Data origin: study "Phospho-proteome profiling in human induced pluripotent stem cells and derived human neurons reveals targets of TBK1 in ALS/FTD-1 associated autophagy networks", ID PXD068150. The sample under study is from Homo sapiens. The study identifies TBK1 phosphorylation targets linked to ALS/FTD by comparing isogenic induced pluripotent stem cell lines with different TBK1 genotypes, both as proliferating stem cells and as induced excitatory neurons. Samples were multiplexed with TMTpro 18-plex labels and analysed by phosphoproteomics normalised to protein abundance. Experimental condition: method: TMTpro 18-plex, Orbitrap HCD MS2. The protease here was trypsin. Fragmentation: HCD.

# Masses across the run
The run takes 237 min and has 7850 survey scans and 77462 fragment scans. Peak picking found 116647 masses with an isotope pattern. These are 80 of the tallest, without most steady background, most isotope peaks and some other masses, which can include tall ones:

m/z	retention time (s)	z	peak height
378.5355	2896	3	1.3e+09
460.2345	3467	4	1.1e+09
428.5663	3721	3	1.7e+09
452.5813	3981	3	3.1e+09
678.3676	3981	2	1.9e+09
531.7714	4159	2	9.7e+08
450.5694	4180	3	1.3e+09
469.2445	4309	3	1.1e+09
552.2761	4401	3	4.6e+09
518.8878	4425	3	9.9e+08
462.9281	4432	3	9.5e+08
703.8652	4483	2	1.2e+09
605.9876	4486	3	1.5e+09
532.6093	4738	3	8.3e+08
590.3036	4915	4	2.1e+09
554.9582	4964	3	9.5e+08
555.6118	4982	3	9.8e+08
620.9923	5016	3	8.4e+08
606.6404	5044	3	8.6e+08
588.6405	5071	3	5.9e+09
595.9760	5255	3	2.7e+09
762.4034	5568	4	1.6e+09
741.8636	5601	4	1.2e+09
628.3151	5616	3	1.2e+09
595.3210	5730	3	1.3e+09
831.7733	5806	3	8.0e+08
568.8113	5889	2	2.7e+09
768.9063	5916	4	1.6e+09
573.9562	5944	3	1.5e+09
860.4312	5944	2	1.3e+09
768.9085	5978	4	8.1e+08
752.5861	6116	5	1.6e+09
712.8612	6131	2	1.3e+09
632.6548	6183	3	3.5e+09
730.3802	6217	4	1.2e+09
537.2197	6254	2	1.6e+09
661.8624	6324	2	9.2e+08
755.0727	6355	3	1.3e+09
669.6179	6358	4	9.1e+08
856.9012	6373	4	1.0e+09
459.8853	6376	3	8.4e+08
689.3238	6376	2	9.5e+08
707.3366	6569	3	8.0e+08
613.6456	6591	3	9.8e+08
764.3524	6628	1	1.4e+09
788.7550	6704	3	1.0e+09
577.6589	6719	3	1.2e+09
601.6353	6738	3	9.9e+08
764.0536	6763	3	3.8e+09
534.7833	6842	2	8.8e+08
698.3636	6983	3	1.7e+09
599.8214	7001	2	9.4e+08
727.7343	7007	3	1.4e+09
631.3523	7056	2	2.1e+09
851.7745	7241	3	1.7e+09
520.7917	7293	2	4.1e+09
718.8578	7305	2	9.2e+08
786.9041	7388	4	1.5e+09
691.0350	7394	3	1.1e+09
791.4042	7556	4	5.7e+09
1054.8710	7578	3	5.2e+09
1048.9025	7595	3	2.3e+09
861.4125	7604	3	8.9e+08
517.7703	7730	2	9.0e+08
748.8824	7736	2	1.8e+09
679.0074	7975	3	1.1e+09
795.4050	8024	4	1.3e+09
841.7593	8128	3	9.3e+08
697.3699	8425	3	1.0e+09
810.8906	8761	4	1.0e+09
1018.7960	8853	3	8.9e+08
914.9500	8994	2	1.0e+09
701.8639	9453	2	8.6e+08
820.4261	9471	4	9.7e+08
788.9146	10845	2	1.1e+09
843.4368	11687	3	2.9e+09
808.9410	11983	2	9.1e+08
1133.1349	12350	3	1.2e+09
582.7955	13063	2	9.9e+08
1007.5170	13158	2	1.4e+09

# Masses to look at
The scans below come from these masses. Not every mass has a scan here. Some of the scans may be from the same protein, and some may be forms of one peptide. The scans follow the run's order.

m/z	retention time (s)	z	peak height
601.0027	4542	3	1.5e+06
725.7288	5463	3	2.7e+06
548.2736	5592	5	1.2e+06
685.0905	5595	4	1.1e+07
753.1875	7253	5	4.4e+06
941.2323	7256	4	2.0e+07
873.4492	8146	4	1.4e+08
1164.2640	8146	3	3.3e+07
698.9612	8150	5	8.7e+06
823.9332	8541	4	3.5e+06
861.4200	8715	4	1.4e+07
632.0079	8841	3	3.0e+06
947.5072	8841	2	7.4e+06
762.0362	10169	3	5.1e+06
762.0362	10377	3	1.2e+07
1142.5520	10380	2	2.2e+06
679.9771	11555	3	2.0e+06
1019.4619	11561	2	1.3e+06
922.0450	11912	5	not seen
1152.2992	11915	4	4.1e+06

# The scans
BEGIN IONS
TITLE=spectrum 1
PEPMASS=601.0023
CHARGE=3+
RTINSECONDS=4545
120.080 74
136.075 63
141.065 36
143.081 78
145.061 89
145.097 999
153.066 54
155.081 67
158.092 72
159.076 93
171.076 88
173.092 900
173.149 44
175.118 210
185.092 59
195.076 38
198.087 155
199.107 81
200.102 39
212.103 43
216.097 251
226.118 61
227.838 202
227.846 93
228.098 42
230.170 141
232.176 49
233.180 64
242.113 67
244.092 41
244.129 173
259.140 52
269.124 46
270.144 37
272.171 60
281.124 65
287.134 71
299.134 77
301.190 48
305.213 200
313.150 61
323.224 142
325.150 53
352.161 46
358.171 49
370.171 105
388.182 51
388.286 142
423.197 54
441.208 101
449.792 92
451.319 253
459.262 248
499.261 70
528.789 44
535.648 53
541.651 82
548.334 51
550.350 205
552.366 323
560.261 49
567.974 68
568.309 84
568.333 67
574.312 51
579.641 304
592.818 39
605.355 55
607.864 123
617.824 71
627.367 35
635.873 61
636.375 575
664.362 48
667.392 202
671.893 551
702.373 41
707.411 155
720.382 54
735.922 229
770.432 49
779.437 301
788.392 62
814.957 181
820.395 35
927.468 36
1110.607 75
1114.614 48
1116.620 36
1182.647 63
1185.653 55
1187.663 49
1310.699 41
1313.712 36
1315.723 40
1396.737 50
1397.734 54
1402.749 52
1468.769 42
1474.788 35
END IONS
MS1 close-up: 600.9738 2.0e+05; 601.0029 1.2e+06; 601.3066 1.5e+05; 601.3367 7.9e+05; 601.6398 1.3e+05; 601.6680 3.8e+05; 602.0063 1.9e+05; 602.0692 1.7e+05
Peak annotations: int. AS-H2O (141.065) | int. AA (143.081) | int. SG (145.061) | a2 (145.097) | b2-H2O (155.081) | int. AS (159.076) | b2 (173.092) | int. ASG-H2O (198.087) | int. GAA (200.102) | int. ASG (216.097) | b3-H2O (226.118) | int. AGD (244.092) | b3 (244.129) | int. AASG (287.134) | intact tag (305.213) | b4-H2O (313.150) | b5-H2O (370.171) | b5 (388.182) | b6-H2O (441.208) | y1 (451.319) | int. DK[TMTpro] (548.334) | y4++ (550.350) | y2 (552.366) | int. GDK[TMTpro] (605.355) | y5++ (607.864) | y6-H2O++ (627.367) | y6++ (636.375) | y3 (667.392) | y7++ (671.893) | y8++ (707.411) | int. GDK[TMTpro]D (720.382) | y9++ (735.922) | y10-H2O++ (770.432) | y10++ (779.437) | y11++ (814.957)
Sequence: TAASGAAGDK[TMTpro]DTK[TMTpro] (99%)
From: Cytoskeleton-associated protein 5 (CKAP5, Q14008)

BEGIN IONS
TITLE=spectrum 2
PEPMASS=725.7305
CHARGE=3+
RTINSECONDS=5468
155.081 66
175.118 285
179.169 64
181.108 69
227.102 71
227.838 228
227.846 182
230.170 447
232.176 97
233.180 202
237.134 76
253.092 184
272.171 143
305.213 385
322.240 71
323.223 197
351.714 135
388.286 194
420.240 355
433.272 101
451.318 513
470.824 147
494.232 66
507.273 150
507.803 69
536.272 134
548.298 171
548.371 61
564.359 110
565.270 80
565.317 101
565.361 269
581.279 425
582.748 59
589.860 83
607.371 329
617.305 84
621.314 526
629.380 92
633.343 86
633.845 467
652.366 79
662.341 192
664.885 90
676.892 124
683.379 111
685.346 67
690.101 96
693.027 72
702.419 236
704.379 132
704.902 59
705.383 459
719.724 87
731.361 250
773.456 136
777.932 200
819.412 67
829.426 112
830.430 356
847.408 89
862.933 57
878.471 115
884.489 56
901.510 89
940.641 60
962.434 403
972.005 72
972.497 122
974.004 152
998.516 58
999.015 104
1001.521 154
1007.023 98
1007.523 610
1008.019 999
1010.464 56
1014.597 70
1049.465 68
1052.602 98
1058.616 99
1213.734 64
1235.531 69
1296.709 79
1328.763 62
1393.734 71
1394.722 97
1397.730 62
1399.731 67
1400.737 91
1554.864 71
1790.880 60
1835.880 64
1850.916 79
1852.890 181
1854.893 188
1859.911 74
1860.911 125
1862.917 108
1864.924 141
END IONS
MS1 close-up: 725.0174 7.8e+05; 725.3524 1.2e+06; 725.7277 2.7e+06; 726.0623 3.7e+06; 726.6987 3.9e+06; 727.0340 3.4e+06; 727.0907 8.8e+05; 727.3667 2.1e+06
Peak annotations: intact tag (305.213) | b1 (420.240) | y1 (451.318) | y3++ (470.824) | b2 (507.273) | y6++ (607.371) | b3 (621.314) | y7++ (664.885) | precursor-H2O+++ (719.724) | y9++ (777.932) | a5 (819.412) | b5 (847.408) | b11++ (862.933) | y11++ (878.471) | y3 (940.641) | b6 (962.434) | b7 (1049.465) | y6 (1213.734) | b9 (1235.531) | y7 (1328.763) | y9 (1554.864)
Sequence: [TMTpro]-DSNPEDSGEGK[TMTpro]K[TMTpro] (99%)
From: Ankyrin repeat and MYND domain-containing protein 2 (ANKMY2, Q8IV38)

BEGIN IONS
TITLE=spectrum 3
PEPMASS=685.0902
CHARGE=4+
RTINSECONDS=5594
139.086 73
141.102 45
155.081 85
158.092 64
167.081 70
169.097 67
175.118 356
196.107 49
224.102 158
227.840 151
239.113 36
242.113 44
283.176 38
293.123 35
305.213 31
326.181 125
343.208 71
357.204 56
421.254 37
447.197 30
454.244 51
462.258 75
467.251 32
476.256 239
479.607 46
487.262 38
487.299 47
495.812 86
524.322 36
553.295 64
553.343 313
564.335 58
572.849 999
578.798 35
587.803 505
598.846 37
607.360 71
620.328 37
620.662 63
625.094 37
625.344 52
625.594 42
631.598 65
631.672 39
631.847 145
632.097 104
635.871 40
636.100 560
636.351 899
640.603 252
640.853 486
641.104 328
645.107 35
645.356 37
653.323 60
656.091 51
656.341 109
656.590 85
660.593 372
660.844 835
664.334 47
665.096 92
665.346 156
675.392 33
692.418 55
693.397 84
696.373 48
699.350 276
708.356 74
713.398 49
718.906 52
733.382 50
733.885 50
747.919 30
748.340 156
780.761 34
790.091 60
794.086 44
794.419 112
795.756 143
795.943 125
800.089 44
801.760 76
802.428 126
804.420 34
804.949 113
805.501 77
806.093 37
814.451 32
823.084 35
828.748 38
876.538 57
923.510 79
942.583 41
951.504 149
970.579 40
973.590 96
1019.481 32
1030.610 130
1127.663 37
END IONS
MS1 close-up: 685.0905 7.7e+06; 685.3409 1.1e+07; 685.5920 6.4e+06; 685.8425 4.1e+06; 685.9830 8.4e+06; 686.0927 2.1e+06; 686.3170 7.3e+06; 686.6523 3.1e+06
Peak annotations: y1-NH3 (158.092) | y1 (175.118) | intact tag (305.213) | y3-NH3 (326.181) | y3 (343.208) | b3++ (357.204) | b5-H2O++ (467.251) | b5++ (476.256) | y9-NH3++ (487.299) | y9++ (495.812) | y10++ (524.322) | b7++ (553.295) | y5 (553.343) | y11-NH3++ (564.335) | y11++ (572.849) | b8-H3PO4++ (587.803) | y12-H3PO4++ (607.360) | y13-H3PO4++ (635.871) | y12++ (656.341) | precursor-H3PO4++++ (660.593) | precursor-H3PO4++++ M+1 (660.844) | y6-NH3 (692.418) | b3-NH3 (696.373) | b3 (713.398) | y14++ (733.382) | y14++ M+1 (733.885) | b11-H3PO4++ (748.340) | y7-NH3 (805.501) | b4 (814.451) | y8-NH3 (876.538) | a5 (923.510) | b5 (951.504) | y9-NH3 (973.590) | y10-NH3 (1030.610) | y11-NH3 (1127.663)
Sequence: [TMTpro]-HRDTHPGS[Phospho]PGS[Phospho]PGPALRPLPAR (99%)
From: Zinc finger protein 444 (ZNF444, Q8N0Y2)

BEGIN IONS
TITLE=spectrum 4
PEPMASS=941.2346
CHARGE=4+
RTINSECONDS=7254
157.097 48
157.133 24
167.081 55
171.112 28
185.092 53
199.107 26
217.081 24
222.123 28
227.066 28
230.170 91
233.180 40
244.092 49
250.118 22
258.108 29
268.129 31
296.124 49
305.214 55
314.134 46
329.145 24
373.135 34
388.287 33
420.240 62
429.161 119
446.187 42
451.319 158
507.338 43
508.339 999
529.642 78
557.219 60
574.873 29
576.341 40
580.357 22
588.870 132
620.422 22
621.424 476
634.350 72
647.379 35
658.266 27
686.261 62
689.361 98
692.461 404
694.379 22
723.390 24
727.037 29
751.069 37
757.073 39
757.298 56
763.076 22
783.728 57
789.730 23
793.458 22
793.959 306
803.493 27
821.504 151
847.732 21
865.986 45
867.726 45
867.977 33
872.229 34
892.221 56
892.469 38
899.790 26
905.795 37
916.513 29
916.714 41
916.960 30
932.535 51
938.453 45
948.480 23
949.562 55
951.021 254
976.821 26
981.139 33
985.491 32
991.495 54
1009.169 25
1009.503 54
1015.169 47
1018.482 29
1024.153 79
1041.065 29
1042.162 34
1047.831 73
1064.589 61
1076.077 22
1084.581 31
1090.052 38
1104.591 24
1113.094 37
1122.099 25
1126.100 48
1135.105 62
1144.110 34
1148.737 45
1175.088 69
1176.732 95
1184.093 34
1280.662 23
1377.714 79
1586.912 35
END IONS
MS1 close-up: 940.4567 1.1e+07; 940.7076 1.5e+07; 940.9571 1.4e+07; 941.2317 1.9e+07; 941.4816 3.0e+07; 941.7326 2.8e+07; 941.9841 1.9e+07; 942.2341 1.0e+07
Peak annotations: int. PS-CO (157.097) | int. PS-H2O (167.081) | int. LG (171.112) | int. PS (185.092) | int. PT (199.107) | int. TD (217.081) | int. DQ (244.092) | int. QE (258.108) | int. PTD-H2O (296.124) | intact tag (305.214) | int. PTD (314.134) | int. QEA (329.145) | int. EDQ (373.135) | b1 (420.240) | int. PSED (429.161) | y1 (451.319) | y2 (508.339) | b9+++ (529.642) | int. PSEDQ (557.219) | b2 (576.341) | b5-NH3++ (580.357) | b5++ (588.870) | y3 (621.424) | b3 (647.379) | int. PSEDQE (686.261) | y10++ (689.361) | y4 (692.461) | b9++ (793.959) | y5-H2O (803.493) | y5 (821.504) | b11++ (865.986) | b12++ (916.513) | y15-H3PO4++ (916.960) | y6-NH3 (932.535) | b21+++ (938.453) | y6 (949.562) | b13-H3PO4++ (951.021) | b22+++ (981.139) | b13-NH3++ (991.495) | b23+++ (1024.153) | b24+++ (1047.831) | y7 (1064.589) | b15-H2O++ (1090.052) | b17-H3PO4++ (1144.110) | a5 (1148.737) | b5 (1176.732) | b17-H2O++ (1184.093) | y9 (1280.662) | y10 (1377.714) | b9 (1586.912)
Sequence: [TMTpro]-DRAPK[TMTpro]PPTDGSTS[Phospho]PTSTPSEDQEALGK[TMTpro] (95%)
From: Lysine-specific demethylase 2B (KDM2B, Q8NHM5)

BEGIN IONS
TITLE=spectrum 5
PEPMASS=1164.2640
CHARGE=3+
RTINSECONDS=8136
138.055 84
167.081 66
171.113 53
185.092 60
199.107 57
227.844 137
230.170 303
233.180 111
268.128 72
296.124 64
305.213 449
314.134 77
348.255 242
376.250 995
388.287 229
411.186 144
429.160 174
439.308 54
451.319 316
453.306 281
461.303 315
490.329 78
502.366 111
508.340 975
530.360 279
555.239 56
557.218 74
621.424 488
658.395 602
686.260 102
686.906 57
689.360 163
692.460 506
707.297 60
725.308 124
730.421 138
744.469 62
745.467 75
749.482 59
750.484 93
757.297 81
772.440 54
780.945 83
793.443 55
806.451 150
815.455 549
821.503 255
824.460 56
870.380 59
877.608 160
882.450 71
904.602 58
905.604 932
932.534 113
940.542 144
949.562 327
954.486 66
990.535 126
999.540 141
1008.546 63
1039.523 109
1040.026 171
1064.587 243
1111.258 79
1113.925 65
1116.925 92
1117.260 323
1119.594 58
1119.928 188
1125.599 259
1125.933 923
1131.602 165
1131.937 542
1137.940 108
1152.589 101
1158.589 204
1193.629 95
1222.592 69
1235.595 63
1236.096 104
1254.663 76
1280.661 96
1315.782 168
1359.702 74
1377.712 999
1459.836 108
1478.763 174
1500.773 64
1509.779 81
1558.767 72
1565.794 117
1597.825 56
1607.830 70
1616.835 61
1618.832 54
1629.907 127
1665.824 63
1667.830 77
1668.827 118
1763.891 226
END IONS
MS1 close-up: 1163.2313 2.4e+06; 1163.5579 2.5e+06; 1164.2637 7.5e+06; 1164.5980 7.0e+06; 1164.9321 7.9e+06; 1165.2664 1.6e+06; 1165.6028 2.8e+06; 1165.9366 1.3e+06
Relative to scan 4, the neutral mass is about 271.14 Da lighter. Recurring here: that scan's y3, y4, y5, y6, y7, y9, y10 and y10++. Shifted by that mass, divided by the ion's charge: that scan's b5 to 905.604 (b3 here), b5++ to 453.306 (b3++ here), b9 to 1315.782 (b7 here), b9++ to 658.395 (b7++ here), b11++ to 730.421 (b9++ here).
Peak annotations: int. PS-H2O (167.081) | int. LG (171.113) | int. PS (185.092) | int. PT (199.107) | int. PTD-H2O (296.124) | intact tag (305.213) | int. PTD (314.134) | a1 (348.255) | b1 (376.250) | int. PPTD (411.186) | int. PSED (429.160) | y1 (451.319) | b3++ (453.306) | y2-H2O (490.329) | int. PK[TMTpro]-CO (502.366) | y2 (508.340) | int. PK[TMTpro] (530.360) | int. PPTDGS (555.239) | int. PSEDQ (557.218) | y3 (621.424) | b7++ (658.395) | int. PSEDQE (686.260) | b8++ (686.906) | y10++ (689.360) | y4 (692.460) | b9++ (730.421) | b10++ (780.945) | b11-H3PO4++ (815.455) | y5 (821.503) | a3 (877.608) | y14++ (882.450) | b3 (905.604) | y6-NH3 (932.534) | int. PK[TMTpro]PPTD (940.542) | y6 (949.562) | b13-H2O++ (954.486) | b15-H3PO4++ (1008.546) | y7 (1064.587) | precursor-H3PO4+++ (1131.602) | precursor-H3PO4+++ M+1 (1131.937) | precursor-NH3+++ (1158.589) | y8 (1193.629) | y9 (1280.661) | b7 (1315.782) | y10-H2O (1359.702) | y10 (1377.712) | b9 (1459.836) | y11 (1478.763) | y12 (1565.794) | b11-H3PO4 (1629.907) | y14 (1763.891)
Sequence: [TMTpro]-APK[TMTpro]PPTDGSTS[Phospho]PTSTPSEDQEALGK[TMTpro] (98%)
From: Lysine-specific demethylase 2B (KDM2B, Q8NHM5)

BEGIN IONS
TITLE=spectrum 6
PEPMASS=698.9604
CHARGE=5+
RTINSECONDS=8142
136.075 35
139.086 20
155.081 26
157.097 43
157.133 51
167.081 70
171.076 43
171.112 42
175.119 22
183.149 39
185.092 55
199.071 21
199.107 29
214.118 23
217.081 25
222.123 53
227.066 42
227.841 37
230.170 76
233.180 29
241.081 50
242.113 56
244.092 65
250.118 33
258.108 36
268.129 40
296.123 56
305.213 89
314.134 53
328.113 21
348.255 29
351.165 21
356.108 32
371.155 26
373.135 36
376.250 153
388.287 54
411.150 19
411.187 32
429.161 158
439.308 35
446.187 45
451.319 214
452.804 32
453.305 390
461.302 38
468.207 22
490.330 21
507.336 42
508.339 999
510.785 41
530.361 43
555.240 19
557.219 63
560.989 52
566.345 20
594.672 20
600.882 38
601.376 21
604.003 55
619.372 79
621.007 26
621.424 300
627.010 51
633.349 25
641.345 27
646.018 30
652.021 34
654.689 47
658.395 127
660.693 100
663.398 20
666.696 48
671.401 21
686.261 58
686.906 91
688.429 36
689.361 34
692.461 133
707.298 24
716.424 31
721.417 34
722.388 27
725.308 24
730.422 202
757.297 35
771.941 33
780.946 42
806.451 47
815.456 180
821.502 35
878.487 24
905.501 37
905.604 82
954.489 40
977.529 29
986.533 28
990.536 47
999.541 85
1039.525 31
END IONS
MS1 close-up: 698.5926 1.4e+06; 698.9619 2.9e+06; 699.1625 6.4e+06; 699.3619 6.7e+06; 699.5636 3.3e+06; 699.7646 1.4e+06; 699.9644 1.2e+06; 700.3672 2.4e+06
Same neutral mass as scan 5, in a different charge state and at about the same time. Shared peaks include that scan's b9++, b10++, y1, y2, y3, y4, y5 and y10++.
Peak annotations: int. PS-CO (157.097) | int. PS-H2O (167.081) | int. LG (171.112) | int. PS (185.092) | int. TD-H2O (199.071) | int. PT (199.107) | int. TD (217.081) | int. DQ (244.092) | int. QE (258.108) | int. PTD-H2O (296.123) | intact tag (305.213) | int. PTD (314.134) | a1 (348.255) | int. PTDG (371.155) | int. EDQ (373.135) | b1 (376.250) | int. PPTD (411.187) | int. PSED (429.161) | y1 (451.319) | b3++ (453.305) | int. PPTDG (468.207) | y2-H2O (490.330) | y2 (508.339) | int. PK[TMTpro] (530.361) | int. PPTDGS (555.240) | int. PSEDQ (557.219) | b6++ (600.882) | y3 (621.424) | b7++ (658.395) | int. PSEDQE (686.261) | b8++ (686.906) | y10++ (689.361) | y4 (692.461) | b9-H2O++ (721.417) | b9++ (730.422) | b10-H2O++ (771.941) | b10++ (780.946) | b11-H3PO4++ (815.456) | y5 (821.502) | b3 (905.604) | b13-H2O++ (954.489)
Sequence: [TMTpro]-APK[TMTpro]PPTDGSTS[Phospho]PTSTPSEDQEALGK[TMTpro] (80%) / [TMTpro]-APK[TMTpro]PPTDGS[Phospho]TSPTSTPSEDQEALGK[TMTpro] (5%) / [TMTpro]-APK[TMTpro]PPTDGST[Phospho]SPTSTPSEDQEALGK[TMTpro] (5%)
The site of the modification is ambiguous.
From: Lysine-specific demethylase 2B (KDM2B, Q8NHM5)

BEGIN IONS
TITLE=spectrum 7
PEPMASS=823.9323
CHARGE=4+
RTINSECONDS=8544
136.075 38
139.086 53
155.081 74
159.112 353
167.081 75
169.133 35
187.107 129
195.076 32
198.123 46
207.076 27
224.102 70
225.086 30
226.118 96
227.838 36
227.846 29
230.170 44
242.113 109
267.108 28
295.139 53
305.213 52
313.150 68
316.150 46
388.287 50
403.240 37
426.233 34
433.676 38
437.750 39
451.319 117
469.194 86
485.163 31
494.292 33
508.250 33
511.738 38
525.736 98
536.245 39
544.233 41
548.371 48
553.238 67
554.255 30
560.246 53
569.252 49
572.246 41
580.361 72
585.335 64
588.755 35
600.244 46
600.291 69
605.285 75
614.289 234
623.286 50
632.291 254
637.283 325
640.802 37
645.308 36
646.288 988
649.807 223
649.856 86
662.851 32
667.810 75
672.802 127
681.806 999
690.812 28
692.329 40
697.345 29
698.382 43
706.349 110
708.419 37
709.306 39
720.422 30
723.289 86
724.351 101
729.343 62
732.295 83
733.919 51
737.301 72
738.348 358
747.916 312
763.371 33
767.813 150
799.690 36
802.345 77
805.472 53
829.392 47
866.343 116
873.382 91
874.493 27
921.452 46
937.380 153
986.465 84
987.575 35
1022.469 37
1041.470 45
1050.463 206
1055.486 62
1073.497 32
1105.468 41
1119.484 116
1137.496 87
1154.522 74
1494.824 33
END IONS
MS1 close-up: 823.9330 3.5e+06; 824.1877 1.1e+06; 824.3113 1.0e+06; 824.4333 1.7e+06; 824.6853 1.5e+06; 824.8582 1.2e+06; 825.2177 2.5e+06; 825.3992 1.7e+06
Peak annotations: intact tag (305.213) | y4++ (403.240) | y5-H3PO4++ (437.750) | y1 (451.319) | y6-H3PO4++ (494.292) | y2 (580.361) | b5++ (585.335) | b6++ (649.856) | b7++ (698.382) | y3 (708.419) | b8++ (747.916) | y4 (805.472) | y5-H3PO4 (874.493) | y6-H3PO4 (987.575) | b8 (1494.824)
Sequence: [TMTpro]-TDK[TMTpro]TDEPVPGASSATAALS[Phospho]PQEK[TMTpro] (90%)
From: Tensin-1 (TNS1, Q9HBL0)

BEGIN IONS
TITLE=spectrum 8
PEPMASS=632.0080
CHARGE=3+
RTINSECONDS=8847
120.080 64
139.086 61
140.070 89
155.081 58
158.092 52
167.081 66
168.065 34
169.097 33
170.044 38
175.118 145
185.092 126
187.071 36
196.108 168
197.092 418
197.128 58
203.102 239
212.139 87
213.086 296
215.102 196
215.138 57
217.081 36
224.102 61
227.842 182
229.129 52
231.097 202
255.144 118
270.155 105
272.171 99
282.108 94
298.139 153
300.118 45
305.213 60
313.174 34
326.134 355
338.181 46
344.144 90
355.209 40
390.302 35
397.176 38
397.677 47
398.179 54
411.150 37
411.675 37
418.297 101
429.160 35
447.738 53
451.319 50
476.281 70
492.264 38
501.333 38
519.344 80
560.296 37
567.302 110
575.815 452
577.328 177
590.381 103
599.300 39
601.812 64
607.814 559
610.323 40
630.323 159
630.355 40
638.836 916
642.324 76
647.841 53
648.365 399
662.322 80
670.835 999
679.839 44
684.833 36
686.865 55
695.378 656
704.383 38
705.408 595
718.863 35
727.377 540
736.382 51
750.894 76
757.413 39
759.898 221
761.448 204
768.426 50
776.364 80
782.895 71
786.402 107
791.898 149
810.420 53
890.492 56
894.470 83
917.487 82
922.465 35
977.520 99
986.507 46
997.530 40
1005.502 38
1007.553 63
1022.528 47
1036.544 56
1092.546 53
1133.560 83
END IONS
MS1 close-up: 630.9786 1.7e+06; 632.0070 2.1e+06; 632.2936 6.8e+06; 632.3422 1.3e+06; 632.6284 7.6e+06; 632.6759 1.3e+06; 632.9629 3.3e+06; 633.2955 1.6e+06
Peak annotations: y1-NH3 (158.092) | y1 (175.118) | intact tag (305.213) | a1 (390.302) | b1 (418.297) | y4 (476.281) | b2-H2O (501.333) | b2 (519.344) | y5-NH3 (560.296) | y5 (577.328) | b3 (590.381) | y6-H2O (630.355) | y6 (648.365) | b4 (705.408) | y7 (761.448) | y8 (890.492) | b6 (917.487) | y9 (977.520) | b7-H2O (986.507) | y10 (1092.546) | b8 (1133.560)
Sequence: [TMTpro]-LTADPDSEIATTSLR (99%)
From: E3 SUMO-protein ligase PIAS1 (PIAS1, O75925) (or a close relative)

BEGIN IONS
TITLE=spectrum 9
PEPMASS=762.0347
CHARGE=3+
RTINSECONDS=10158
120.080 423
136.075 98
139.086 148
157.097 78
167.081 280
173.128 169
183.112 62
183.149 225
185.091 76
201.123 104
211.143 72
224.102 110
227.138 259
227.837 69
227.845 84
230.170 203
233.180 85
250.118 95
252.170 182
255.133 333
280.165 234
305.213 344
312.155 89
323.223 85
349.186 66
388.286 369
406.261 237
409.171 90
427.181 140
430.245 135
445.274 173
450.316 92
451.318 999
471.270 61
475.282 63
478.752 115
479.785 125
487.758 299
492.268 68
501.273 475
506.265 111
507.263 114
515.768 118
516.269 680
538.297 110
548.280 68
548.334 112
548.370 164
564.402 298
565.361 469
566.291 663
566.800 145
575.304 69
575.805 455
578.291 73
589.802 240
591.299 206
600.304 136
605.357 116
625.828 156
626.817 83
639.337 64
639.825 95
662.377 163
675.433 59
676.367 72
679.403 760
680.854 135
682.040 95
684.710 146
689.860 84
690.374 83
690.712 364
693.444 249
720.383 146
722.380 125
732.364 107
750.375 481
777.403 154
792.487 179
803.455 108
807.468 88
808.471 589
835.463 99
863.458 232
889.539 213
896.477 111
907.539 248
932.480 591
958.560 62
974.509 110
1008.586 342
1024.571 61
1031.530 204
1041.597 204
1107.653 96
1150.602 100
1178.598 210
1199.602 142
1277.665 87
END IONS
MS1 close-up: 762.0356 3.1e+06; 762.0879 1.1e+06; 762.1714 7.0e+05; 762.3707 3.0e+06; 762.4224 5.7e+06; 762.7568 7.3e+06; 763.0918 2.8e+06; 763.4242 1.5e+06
Peak annotations: intact tag (305.213) | b1 (406.261) | y5++ (445.274) | y1 (451.318) | y6-H3PO4++ (479.785) | a2 (538.297) | b2-H2O (548.280) | y2-NH3 (548.334) | y2 (565.361) | b2 (566.291) | y3-NH3 (662.377) | y3 (679.403) | a4 (722.380) | b4-H2O (732.364) | b4 (750.375) | y4 (792.487) | a5 (835.463) | b5 (863.458) | y5 (889.539) | b6-H3PO4 (932.480) | y6-H3PO4 (958.560)
Sequence: [TMTpro]-TC[Carbamidomethyl]PSLS[Phospho]PTS[Phospho]PLNNK[TMTpro] (95%)
From: E3 SUMO-protein ligase PIAS1 (PIAS1, O75925)

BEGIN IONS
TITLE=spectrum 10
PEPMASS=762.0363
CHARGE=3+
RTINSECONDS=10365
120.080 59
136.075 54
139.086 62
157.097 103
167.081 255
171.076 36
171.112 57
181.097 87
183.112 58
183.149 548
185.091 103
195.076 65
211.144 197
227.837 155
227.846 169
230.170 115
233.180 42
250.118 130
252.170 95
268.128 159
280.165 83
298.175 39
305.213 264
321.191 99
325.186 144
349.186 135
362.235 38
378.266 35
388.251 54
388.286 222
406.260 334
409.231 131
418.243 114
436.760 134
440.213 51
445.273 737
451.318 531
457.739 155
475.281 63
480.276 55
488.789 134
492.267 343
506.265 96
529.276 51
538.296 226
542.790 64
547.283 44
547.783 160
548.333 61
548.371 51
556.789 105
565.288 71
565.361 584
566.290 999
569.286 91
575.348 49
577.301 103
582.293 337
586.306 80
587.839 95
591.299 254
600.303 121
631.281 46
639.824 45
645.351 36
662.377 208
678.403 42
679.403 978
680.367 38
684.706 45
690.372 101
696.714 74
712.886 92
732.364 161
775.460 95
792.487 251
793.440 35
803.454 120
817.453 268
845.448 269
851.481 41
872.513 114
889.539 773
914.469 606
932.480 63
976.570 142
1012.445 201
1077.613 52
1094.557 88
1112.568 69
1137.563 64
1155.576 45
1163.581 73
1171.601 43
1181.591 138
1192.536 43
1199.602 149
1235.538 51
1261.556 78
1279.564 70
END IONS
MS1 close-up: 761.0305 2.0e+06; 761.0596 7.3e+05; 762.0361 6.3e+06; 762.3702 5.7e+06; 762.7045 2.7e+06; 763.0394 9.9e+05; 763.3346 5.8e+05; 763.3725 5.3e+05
The same precursor as scan 9, but 3 min later. A modification may sit on another residue here, which would move the fragments between the two sites. The peaks in common include that scan's b1, b2, y1, y2, y3, y4, y5 and y5++.
Peak annotations: int. SP-CO (157.097) | int. SP-H2O (167.081) | int. PL-CO (183.149) | int. SP (185.091) | int. PL (211.144) | int. SPL-H2O (280.165) | int. SPL (298.175) | intact tag (305.213) | int. PLN (325.186) | a1 (378.266) | b1 (406.260) | y5-NH3++ (436.760) | y5++ (445.273) | y1 (451.318) | y6-NH3++ (480.276) | y6++ (488.789) | a2 (538.296) | y2-NH3 (548.333) | y2 (565.361) | b2 (566.290) | y8++ (587.839) | y3-NH3 (662.377) | y3 (679.403) | b4-H3PO4 (732.364) | y4-NH3 (775.460) | y4 (792.487) | b5-H3PO4 (845.448) | y5-NH3 (872.513) | y5 (889.539) | y6 (976.570) | b6-H3PO4 (1012.445) | y7 (1077.613)
Sequence: [TMTpro]-TC[Carbamidomethyl]PS[Phospho]LS[Phospho]PTSPLNNK[TMTpro] (99%)
From: E3 SUMO-protein ligase PIAS1 (PIAS1, O75925)

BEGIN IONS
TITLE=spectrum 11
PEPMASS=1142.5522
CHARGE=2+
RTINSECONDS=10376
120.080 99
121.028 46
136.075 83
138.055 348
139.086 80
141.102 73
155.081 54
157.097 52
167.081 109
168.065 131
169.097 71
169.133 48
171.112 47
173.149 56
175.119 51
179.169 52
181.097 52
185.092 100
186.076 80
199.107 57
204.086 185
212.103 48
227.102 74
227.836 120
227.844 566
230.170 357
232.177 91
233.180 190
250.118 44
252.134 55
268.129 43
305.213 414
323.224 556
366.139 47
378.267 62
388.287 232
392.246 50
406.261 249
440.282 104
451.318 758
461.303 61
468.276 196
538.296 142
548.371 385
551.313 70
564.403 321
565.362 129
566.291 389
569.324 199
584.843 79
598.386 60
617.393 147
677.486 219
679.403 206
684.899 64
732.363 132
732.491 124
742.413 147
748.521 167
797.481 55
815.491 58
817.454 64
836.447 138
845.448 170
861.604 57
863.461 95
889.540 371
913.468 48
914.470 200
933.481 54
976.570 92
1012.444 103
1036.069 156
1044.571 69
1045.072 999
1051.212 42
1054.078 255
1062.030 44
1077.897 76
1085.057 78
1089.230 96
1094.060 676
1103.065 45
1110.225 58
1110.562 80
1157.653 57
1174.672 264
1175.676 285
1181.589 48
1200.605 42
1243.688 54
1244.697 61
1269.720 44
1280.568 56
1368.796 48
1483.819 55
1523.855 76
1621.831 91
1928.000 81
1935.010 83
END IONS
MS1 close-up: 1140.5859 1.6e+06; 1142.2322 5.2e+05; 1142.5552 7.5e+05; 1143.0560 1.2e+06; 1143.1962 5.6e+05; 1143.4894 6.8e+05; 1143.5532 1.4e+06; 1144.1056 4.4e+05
The same neutral mass as scan 10, in a different charge state and at about the same time. Recurring here: that scan's b1, b2, y1, y2, y3, y5 and y6.
Peak annotations: intact tag (305.213) | a1 (378.267) | b1 (406.261) | y1 (451.318) | a2 (538.296) | y2 (565.362) | b2 (566.291) | y3 (679.403) | b4-H3PO4 (732.363) | b5-H3PO4 (845.448) | y5 (889.540) | y6 (976.570) | b6-H3PO4 (1012.444) | y8-NH3 (1157.653) | y8 (1174.672) | y8 M+1 (1175.676) | y9-H3PO4 (1243.688) | y9-H3PO4 M+1 (1244.697)
Sequence: [TMTpro]-TC[Carbamidomethyl]PS[Phospho]LS[Phospho]PTSPLNNK[TMTpro] (99%)
From: E3 SUMO-protein ligase PIAS1 (PIAS1, O75925)

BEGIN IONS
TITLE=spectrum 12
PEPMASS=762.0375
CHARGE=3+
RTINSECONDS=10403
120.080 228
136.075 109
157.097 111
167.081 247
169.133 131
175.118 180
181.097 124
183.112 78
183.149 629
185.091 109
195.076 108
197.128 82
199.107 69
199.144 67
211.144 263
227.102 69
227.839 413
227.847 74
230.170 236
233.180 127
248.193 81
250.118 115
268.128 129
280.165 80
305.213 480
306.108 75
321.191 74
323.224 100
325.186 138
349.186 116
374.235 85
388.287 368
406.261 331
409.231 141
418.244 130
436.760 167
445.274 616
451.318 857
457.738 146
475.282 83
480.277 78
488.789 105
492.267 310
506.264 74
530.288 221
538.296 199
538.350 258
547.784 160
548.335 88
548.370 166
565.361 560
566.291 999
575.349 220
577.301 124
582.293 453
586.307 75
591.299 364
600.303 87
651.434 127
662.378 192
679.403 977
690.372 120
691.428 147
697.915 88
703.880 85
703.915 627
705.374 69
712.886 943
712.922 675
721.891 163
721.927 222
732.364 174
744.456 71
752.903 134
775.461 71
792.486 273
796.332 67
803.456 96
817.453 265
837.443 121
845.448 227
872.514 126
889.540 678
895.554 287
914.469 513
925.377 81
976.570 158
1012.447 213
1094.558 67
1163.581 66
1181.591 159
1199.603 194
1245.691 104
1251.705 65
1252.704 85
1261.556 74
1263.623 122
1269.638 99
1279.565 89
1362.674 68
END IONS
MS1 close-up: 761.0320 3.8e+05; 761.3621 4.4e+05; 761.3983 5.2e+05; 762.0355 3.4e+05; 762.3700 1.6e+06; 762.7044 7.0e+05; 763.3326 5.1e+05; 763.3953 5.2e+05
Same neutral mass as scan 11, in a different charge state and at about the same time. The peaks in common include that scan's b1, b2, y1, y2, y3, y5 and y6.
Peak annotations: intact tag (305.213) | int. PLN (325.186) | b1 (406.261) | y5-NH3++ (436.760) | y5++ (445.274) | y1 (451.318) | y6-NH3++ (480.277) | y6++ (488.789) | a2 (538.296) | y2-NH3 (548.335) | y2 (565.361) | b2 (566.291) | y3-NH3 (662.378) | y3 (679.403) | b4-H3PO4 (732.364) | y4-NH3 (775.461) | y4 (792.486) | b5-H3PO4 (845.448) | y5-NH3 (872.514) | y5 (889.540) | y6 (976.570) | b6-H3PO4 (1012.447)
Sequence: [TMTpro]-TC[Carbamidomethyl]PS[Phospho]LS[Phospho]PTSPLNNK[TMTpro] (98%)
From: E3 SUMO-protein ligase PIAS1 (PIAS1, O75925)

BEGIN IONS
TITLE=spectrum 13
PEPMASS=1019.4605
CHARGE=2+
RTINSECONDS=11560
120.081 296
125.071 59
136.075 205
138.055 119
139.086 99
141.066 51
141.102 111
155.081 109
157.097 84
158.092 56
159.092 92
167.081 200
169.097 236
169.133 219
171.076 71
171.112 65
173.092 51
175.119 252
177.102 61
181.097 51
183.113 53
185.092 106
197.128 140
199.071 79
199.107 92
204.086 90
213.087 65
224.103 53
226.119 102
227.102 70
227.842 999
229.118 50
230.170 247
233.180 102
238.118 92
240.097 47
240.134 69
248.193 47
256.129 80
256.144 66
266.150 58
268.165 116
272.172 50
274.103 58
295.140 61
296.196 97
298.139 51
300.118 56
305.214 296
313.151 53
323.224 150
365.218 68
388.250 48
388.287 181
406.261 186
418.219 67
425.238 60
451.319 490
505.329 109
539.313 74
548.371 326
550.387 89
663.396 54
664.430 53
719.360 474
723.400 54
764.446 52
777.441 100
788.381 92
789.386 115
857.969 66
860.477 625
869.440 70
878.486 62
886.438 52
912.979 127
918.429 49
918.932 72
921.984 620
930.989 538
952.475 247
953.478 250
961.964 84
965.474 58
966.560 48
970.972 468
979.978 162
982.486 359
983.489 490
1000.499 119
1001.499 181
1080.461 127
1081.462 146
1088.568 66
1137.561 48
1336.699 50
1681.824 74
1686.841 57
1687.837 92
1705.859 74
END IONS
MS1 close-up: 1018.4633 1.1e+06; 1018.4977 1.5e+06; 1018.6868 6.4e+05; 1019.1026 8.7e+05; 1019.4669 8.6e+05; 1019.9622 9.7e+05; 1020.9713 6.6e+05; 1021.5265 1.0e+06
Peak annotations: F immonium (120.081) | y1-NH3 (158.092) | W immonium (159.092) | y1 (175.119) | intact tag (305.214) | b1 (406.261) | y3 (418.219) | b2 (505.329) | b4 (663.396) | y6 (719.360) | b5 (777.441) | y7-H3PO4 (788.381) | b6-H3PO4 (860.477) | y9-H3PO4 (982.486) | y9 (1080.461) | y9 M+1 (1081.462)
Sequence: [TMTpro]-TVGTNT[Phospho]PPS[Phospho]PGFGWR (99%)
From: Tensin-1 (TNS1, Q9HBL0)

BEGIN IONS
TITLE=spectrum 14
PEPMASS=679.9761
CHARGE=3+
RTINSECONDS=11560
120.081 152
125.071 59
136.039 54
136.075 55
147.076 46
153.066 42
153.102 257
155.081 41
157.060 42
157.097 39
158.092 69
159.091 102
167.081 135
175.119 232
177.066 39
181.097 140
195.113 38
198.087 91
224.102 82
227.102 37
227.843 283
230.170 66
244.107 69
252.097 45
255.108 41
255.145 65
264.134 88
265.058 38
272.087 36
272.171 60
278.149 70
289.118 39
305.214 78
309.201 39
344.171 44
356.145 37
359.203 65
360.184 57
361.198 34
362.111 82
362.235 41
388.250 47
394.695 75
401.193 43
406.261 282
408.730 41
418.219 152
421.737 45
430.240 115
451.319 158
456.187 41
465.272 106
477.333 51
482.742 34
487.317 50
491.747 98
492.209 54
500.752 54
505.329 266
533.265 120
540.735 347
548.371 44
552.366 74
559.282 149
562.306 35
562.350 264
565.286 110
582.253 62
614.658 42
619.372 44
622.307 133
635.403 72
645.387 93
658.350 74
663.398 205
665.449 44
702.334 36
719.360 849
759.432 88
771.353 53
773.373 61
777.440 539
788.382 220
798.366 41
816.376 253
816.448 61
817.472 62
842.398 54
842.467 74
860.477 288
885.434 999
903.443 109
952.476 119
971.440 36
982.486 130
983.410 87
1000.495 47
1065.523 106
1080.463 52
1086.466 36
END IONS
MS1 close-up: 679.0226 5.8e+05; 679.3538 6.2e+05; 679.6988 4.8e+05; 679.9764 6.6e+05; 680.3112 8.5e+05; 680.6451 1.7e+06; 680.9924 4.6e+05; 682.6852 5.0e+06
Same neutral mass as scan 13, in a different charge state and at about the same time. Shared peaks include scan 13's b1, b2, b4, b5, y1, y3, y6 and y9.
Peak annotations: F immonium (120.081) | int. PG (155.081) | int. VG (157.097) | y1-NH3 (158.092) | W immonium (159.091) | y1 (175.119) | int. PP (195.113) | int. GW (244.107) | int. PS[Phospho] (265.058) | intact tag (305.214) | y2-NH3 (344.171) | y6++ (360.184) | y2 (361.198) | int. PPS[Phospho] (362.111) | y7-H3PO4++ (394.695) | y3-NH3 (401.193) | b1 (406.261) | y3 (418.219) | a2 (477.333) | b2-H2O (487.317) | y9-H3PO4++ (491.747) | y8++ (492.209) | b2 (505.329) | y9++ (540.735) | b3 (562.350) | y4 (565.286) | y10-H3PO4++ (582.253) | y5 (622.307) | a4 (635.403) | b4-H2O (645.387) | b4 (663.398) | y6-NH3 (702.334) | y6 (719.360) | b5-H2O (759.432) | b5 (777.440) | y7-H3PO4 (788.382) | b6-H3PO4 (860.477) | y8-H3PO4 (885.434) | y9-H3PO4 (982.486) | y8 (983.410) | y9 (1080.463)
Sequence: [TMTpro]-TVGTNT[Phospho]PPS[Phospho]PGFGWR (99%)
From: Tensin-1 (TNS1, Q9HBL0)

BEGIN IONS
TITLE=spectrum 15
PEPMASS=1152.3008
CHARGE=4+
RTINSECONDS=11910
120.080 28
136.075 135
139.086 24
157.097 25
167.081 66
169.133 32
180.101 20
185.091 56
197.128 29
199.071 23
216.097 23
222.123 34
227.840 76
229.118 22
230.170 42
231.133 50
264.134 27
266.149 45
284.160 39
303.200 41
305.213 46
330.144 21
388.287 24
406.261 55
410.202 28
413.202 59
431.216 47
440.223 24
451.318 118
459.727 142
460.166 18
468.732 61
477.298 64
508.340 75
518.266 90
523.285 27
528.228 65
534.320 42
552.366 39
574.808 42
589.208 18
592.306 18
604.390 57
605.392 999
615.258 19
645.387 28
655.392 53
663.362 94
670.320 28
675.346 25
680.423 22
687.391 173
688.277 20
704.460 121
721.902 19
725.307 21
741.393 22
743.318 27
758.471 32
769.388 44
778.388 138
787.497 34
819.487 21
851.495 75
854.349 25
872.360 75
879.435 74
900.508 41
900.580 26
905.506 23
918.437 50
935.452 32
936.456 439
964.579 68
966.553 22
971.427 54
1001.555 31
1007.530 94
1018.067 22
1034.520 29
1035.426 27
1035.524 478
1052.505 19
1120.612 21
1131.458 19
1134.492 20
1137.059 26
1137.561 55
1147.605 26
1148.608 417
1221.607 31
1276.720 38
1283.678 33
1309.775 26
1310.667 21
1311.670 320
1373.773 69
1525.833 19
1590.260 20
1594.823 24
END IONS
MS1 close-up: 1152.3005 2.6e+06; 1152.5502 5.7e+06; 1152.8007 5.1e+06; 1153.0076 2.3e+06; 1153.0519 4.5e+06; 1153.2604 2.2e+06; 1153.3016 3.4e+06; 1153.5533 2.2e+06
Peak annotations: F immonium (120.080) | Y immonium (136.075) | int. GV (157.097) | int. PS-H2O (167.081) | int. VP-CO (169.133) | int. PS (185.091) | int. VP (197.128) | int. SQ (216.097) | int. VE (229.118) | int. PSV-H2O (266.149) | int. PSV (284.160) | y3++ (303.200) | intact tag (305.213) | b1 (406.261) | int. PPSQ (410.202) | int. PSVE (413.202) | y1 (451.318) | int. EDSQ (460.166) | b2 (477.298) | y2 (508.340) | int. PPSQL (523.285) | int. PSVED (528.228) | b3 (534.320) | y3 (605.392) | int. PSVEDS (615.258) | y10-CH4SO++ (655.392) | b4 (663.362) | int. PPSQLM[Oxidation] (670.320) | y10++ (687.391) | y4 (704.460) | y11-H3PO4++ (721.902) | b5 (778.388) | y5-CH4SO (787.497) | y5 (851.495) | b6 (879.435) | y6-CH4SO (900.580) | b7 (936.456) | y6 (964.579) | a8 (1007.530) | b8 (1035.524) | a9 (1120.612) | b9 (1148.608) | y9 (1276.720) | a10 (1283.678) | y10-CH4SO (1309.775) | b10 (1311.670) | y10 (1373.773) | b13 (1594.823)
Sequence: [TMTpro]-TAGEDTGVIYPSVEDSQEVC[Carbamidomethyl]TTSFSTS[Phospho]PPSQLM[Oxidation]VPGK[TMTpro] (70%) / [TMTpro]-TAGEDTGVIYPSVEDS[Phospho]QEVC[Carbamidomethyl]TTSFSTSPPSQLM[Oxidation]VPGK[TMTpro] (5%) / [TMTpro]-TAGEDTGVIYPSVEDSQEVC[Carbamidomethyl]TTSFS[Phospho]TSPPSQLM[Oxidation]VPGK[TMTpro] (5%) / [TMTpro]-TAGEDTGVIYPSVEDSQEVC[Carbamidomethyl]TTS[Phospho]FSTSPPSQLM[Oxidation]VPGK[TMTpro] (5%)
The site of the modification is ambiguous.
From: Isoform 2 of Autophagy-related protein 13 (ATG13, O75143-2) (or a close relative)

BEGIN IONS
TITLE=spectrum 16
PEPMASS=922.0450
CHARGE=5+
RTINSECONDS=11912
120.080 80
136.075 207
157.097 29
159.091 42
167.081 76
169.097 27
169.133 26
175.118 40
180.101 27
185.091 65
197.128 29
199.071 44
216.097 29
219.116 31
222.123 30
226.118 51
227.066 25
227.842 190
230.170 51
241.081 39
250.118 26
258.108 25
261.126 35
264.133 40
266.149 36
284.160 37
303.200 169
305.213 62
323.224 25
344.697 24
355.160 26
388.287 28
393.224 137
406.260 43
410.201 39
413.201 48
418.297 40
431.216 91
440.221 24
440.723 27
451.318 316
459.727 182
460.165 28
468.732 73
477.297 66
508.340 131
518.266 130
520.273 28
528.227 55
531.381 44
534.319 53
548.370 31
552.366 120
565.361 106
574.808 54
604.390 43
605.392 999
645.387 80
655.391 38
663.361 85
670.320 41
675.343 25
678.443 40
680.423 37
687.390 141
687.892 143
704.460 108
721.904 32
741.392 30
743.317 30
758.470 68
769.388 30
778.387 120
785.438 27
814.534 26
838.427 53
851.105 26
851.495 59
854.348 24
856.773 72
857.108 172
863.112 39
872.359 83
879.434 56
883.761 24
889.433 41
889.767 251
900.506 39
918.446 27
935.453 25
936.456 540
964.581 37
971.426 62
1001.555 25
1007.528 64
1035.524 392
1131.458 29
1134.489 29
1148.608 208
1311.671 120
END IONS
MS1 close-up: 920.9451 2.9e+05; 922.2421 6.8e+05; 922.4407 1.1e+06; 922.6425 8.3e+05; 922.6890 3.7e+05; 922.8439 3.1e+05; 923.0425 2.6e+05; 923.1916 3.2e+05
Peak annotations: F immonium (120.080) | Y immonium (136.075) | int. GV (157.097) | int. PS-H2O (167.081) | int. VP-CO (169.133) | int. PS (185.091) | int. VP (197.128) | int. SQ (216.097) | int. QE (258.108) | int. LM[Oxidation] (261.126) | int. PSV-H2O (266.149) | int. PSV (284.160) | y3++ (303.200) | intact tag (305.213) | b1 (406.260) | int. PPSQ (410.201) | int. PSVE (413.201) | y1 (451.318) | int. EDSQ (460.165) | b2 (477.297) | y2 (508.340) | int. PSVED (528.227) | b3 (534.319) | y3 (605.392) | y10-CH4SO++ (655.391) | b4 (663.361) | int. PPSQLM[Oxidation] (670.320) | y10++ (687.390) | y10++ M+1 (687.892) | y4 (704.460) | y11-H3PO4++ (721.904) | b5 (778.387) | y5 (851.495) | b6 (879.434) | b7 (936.456) | y6 (964.581) | a8 (1007.528) | b8 (1035.524) | b9 (1148.608) | b10 (1311.671)
Sequence: [TMTpro]-TAGEDTGVIYPSVEDSQEVC[Carbamidomethyl]TTSFSTS[Phospho]PPSQLM[Oxidation]VPGK[TMTpro] (65%) / [TMTpro]-TAGEDTGVIYPSVEDS[Phospho]QEVC[Carbamidomethyl]TTSFSTSPPSQLM[Oxidation]VPGK[TMTpro] (5%) / [TMTpro]-TAGEDTGVIYPS[Phospho]VEDSQEVC[Carbamidomethyl]TTSFSTSPPSQLM[Oxidation]VPGK[TMTpro] (5%) / [TMTpro]-TAGEDTGVIYPSVEDSQEVC[Carbamidomethyl]TTSFS[Phospho]TSPPSQLM[Oxidation]VPGK[TMTpro] (5%)
The site of the modification is ambiguous.
From: Isoform 2 of Autophagy-related protein 13 (ATG13, O75143-2) (or a close relative)

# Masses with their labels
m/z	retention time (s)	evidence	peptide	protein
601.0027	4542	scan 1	TAASGAAGDK[TMTpro]DTK[TMTpro]	CKAP5
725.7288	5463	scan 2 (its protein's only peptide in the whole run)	[TMTpro]-DSNPEDSGEGK[TMTpro]K[TMTpro]	ANKMY2 (rests on one peptide)
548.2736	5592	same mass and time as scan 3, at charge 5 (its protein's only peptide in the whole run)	[TMTpro]-HRDTHPGS[Phospho]PGS[Phospho]PGPALRPLPAR	ZNF444 (rests on one peptide)
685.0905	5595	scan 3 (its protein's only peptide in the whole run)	[TMTpro]-HRDTHPGS[Phospho]PGS[Phospho]PGPALRPLPAR	ZNF444 (rests on one peptide)
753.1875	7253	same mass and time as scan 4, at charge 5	[TMTpro]-DRAPK[TMTpro]PPTDGSTS[Phospho]PTSTPSEDQEALGK[TMTpro]	KDM2B
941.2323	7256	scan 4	[TMTpro]-DRAPK[TMTpro]PPTDGSTS[Phospho]PTSTPSEDQEALGK[TMTpro]	KDM2B
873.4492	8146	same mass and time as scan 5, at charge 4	[TMTpro]-APK[TMTpro]PPTDGSTS[Phospho]PTSTPSEDQEALGK[TMTpro]	KDM2B
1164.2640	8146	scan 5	[TMTpro]-APK[TMTpro]PPTDGSTS[Phospho]PTSTPSEDQEALGK[TMTpro]	KDM2B
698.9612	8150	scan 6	[TMTpro]-APK[TMTpro]PPTDGSTS[Phospho]PTSTPSEDQEALGK[TMTpro] (site uncertain)	KDM2B
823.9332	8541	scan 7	[TMTpro]-TDK[TMTpro]TDEPVPGASSATAALS[Phospho]PQEK[TMTpro]	TNS1
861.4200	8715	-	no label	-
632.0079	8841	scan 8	[TMTpro]-LTADPDSEIATTSLR	PIAS1 (or a close relative)
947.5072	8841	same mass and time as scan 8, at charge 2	[TMTpro]-LTADPDSEIATTSLR	PIAS1 (or a close relative)
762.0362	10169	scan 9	[TMTpro]-TC[Carbamidomethyl]PSLS[Phospho]PTS[Phospho]PLNNK[TMTpro]	PIAS1
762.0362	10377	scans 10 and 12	[TMTpro]-TC[Carbamidomethyl]PS[Phospho]LS[Phospho]PTSPLNNK[TMTpro]	PIAS1
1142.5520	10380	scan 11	[TMTpro]-TC[Carbamidomethyl]PS[Phospho]LS[Phospho]PTSPLNNK[TMTpro]	PIAS1
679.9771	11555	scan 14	[TMTpro]-TVGTNT[Phospho]PPS[Phospho]PGFGWR	TNS1
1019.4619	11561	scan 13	[TMTpro]-TVGTNT[Phospho]PPS[Phospho]PGFGWR	TNS1
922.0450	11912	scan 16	[TMTpro]-TAGEDTGVIYPSVEDSQEVC[Carbamidomethyl]TTSFSTS[Phospho]PPSQLM[Oxidation]VPGK[TMTpro] (site uncertain)	ATG13 (or a close relative)
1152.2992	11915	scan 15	[TMTpro]-TAGEDTGVIYPSVEDSQEVC[Carbamidomethyl]TTSFSTS[Phospho]PPSQLM[Oxidation]VPGK[TMTpro] (site uncertain)	ATG13 (or a close relative)

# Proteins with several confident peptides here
- Scans 4, 5 and 6: 2 peptides of Lysine-specific demethylase 2B (KDM2B, Q8NHM5). These scans cover residues 433-459 of its 1336 residues.
- Scans 7, 13 and 14: 2 peptides of Tensin-1 (TNS1, Q9HBL0). These scans cover residues 540-562 and 1288-1302 of its 1839 residues.
- Scans 8, 9, 10, 11 and 12: 2 peptides of E3 SUMO-protein ligase PIAS1 (PIAS1, O75925). These scans cover residues 316-330 and 480-493 of its 651 residues. 1 of the peptides could also come from a close relative.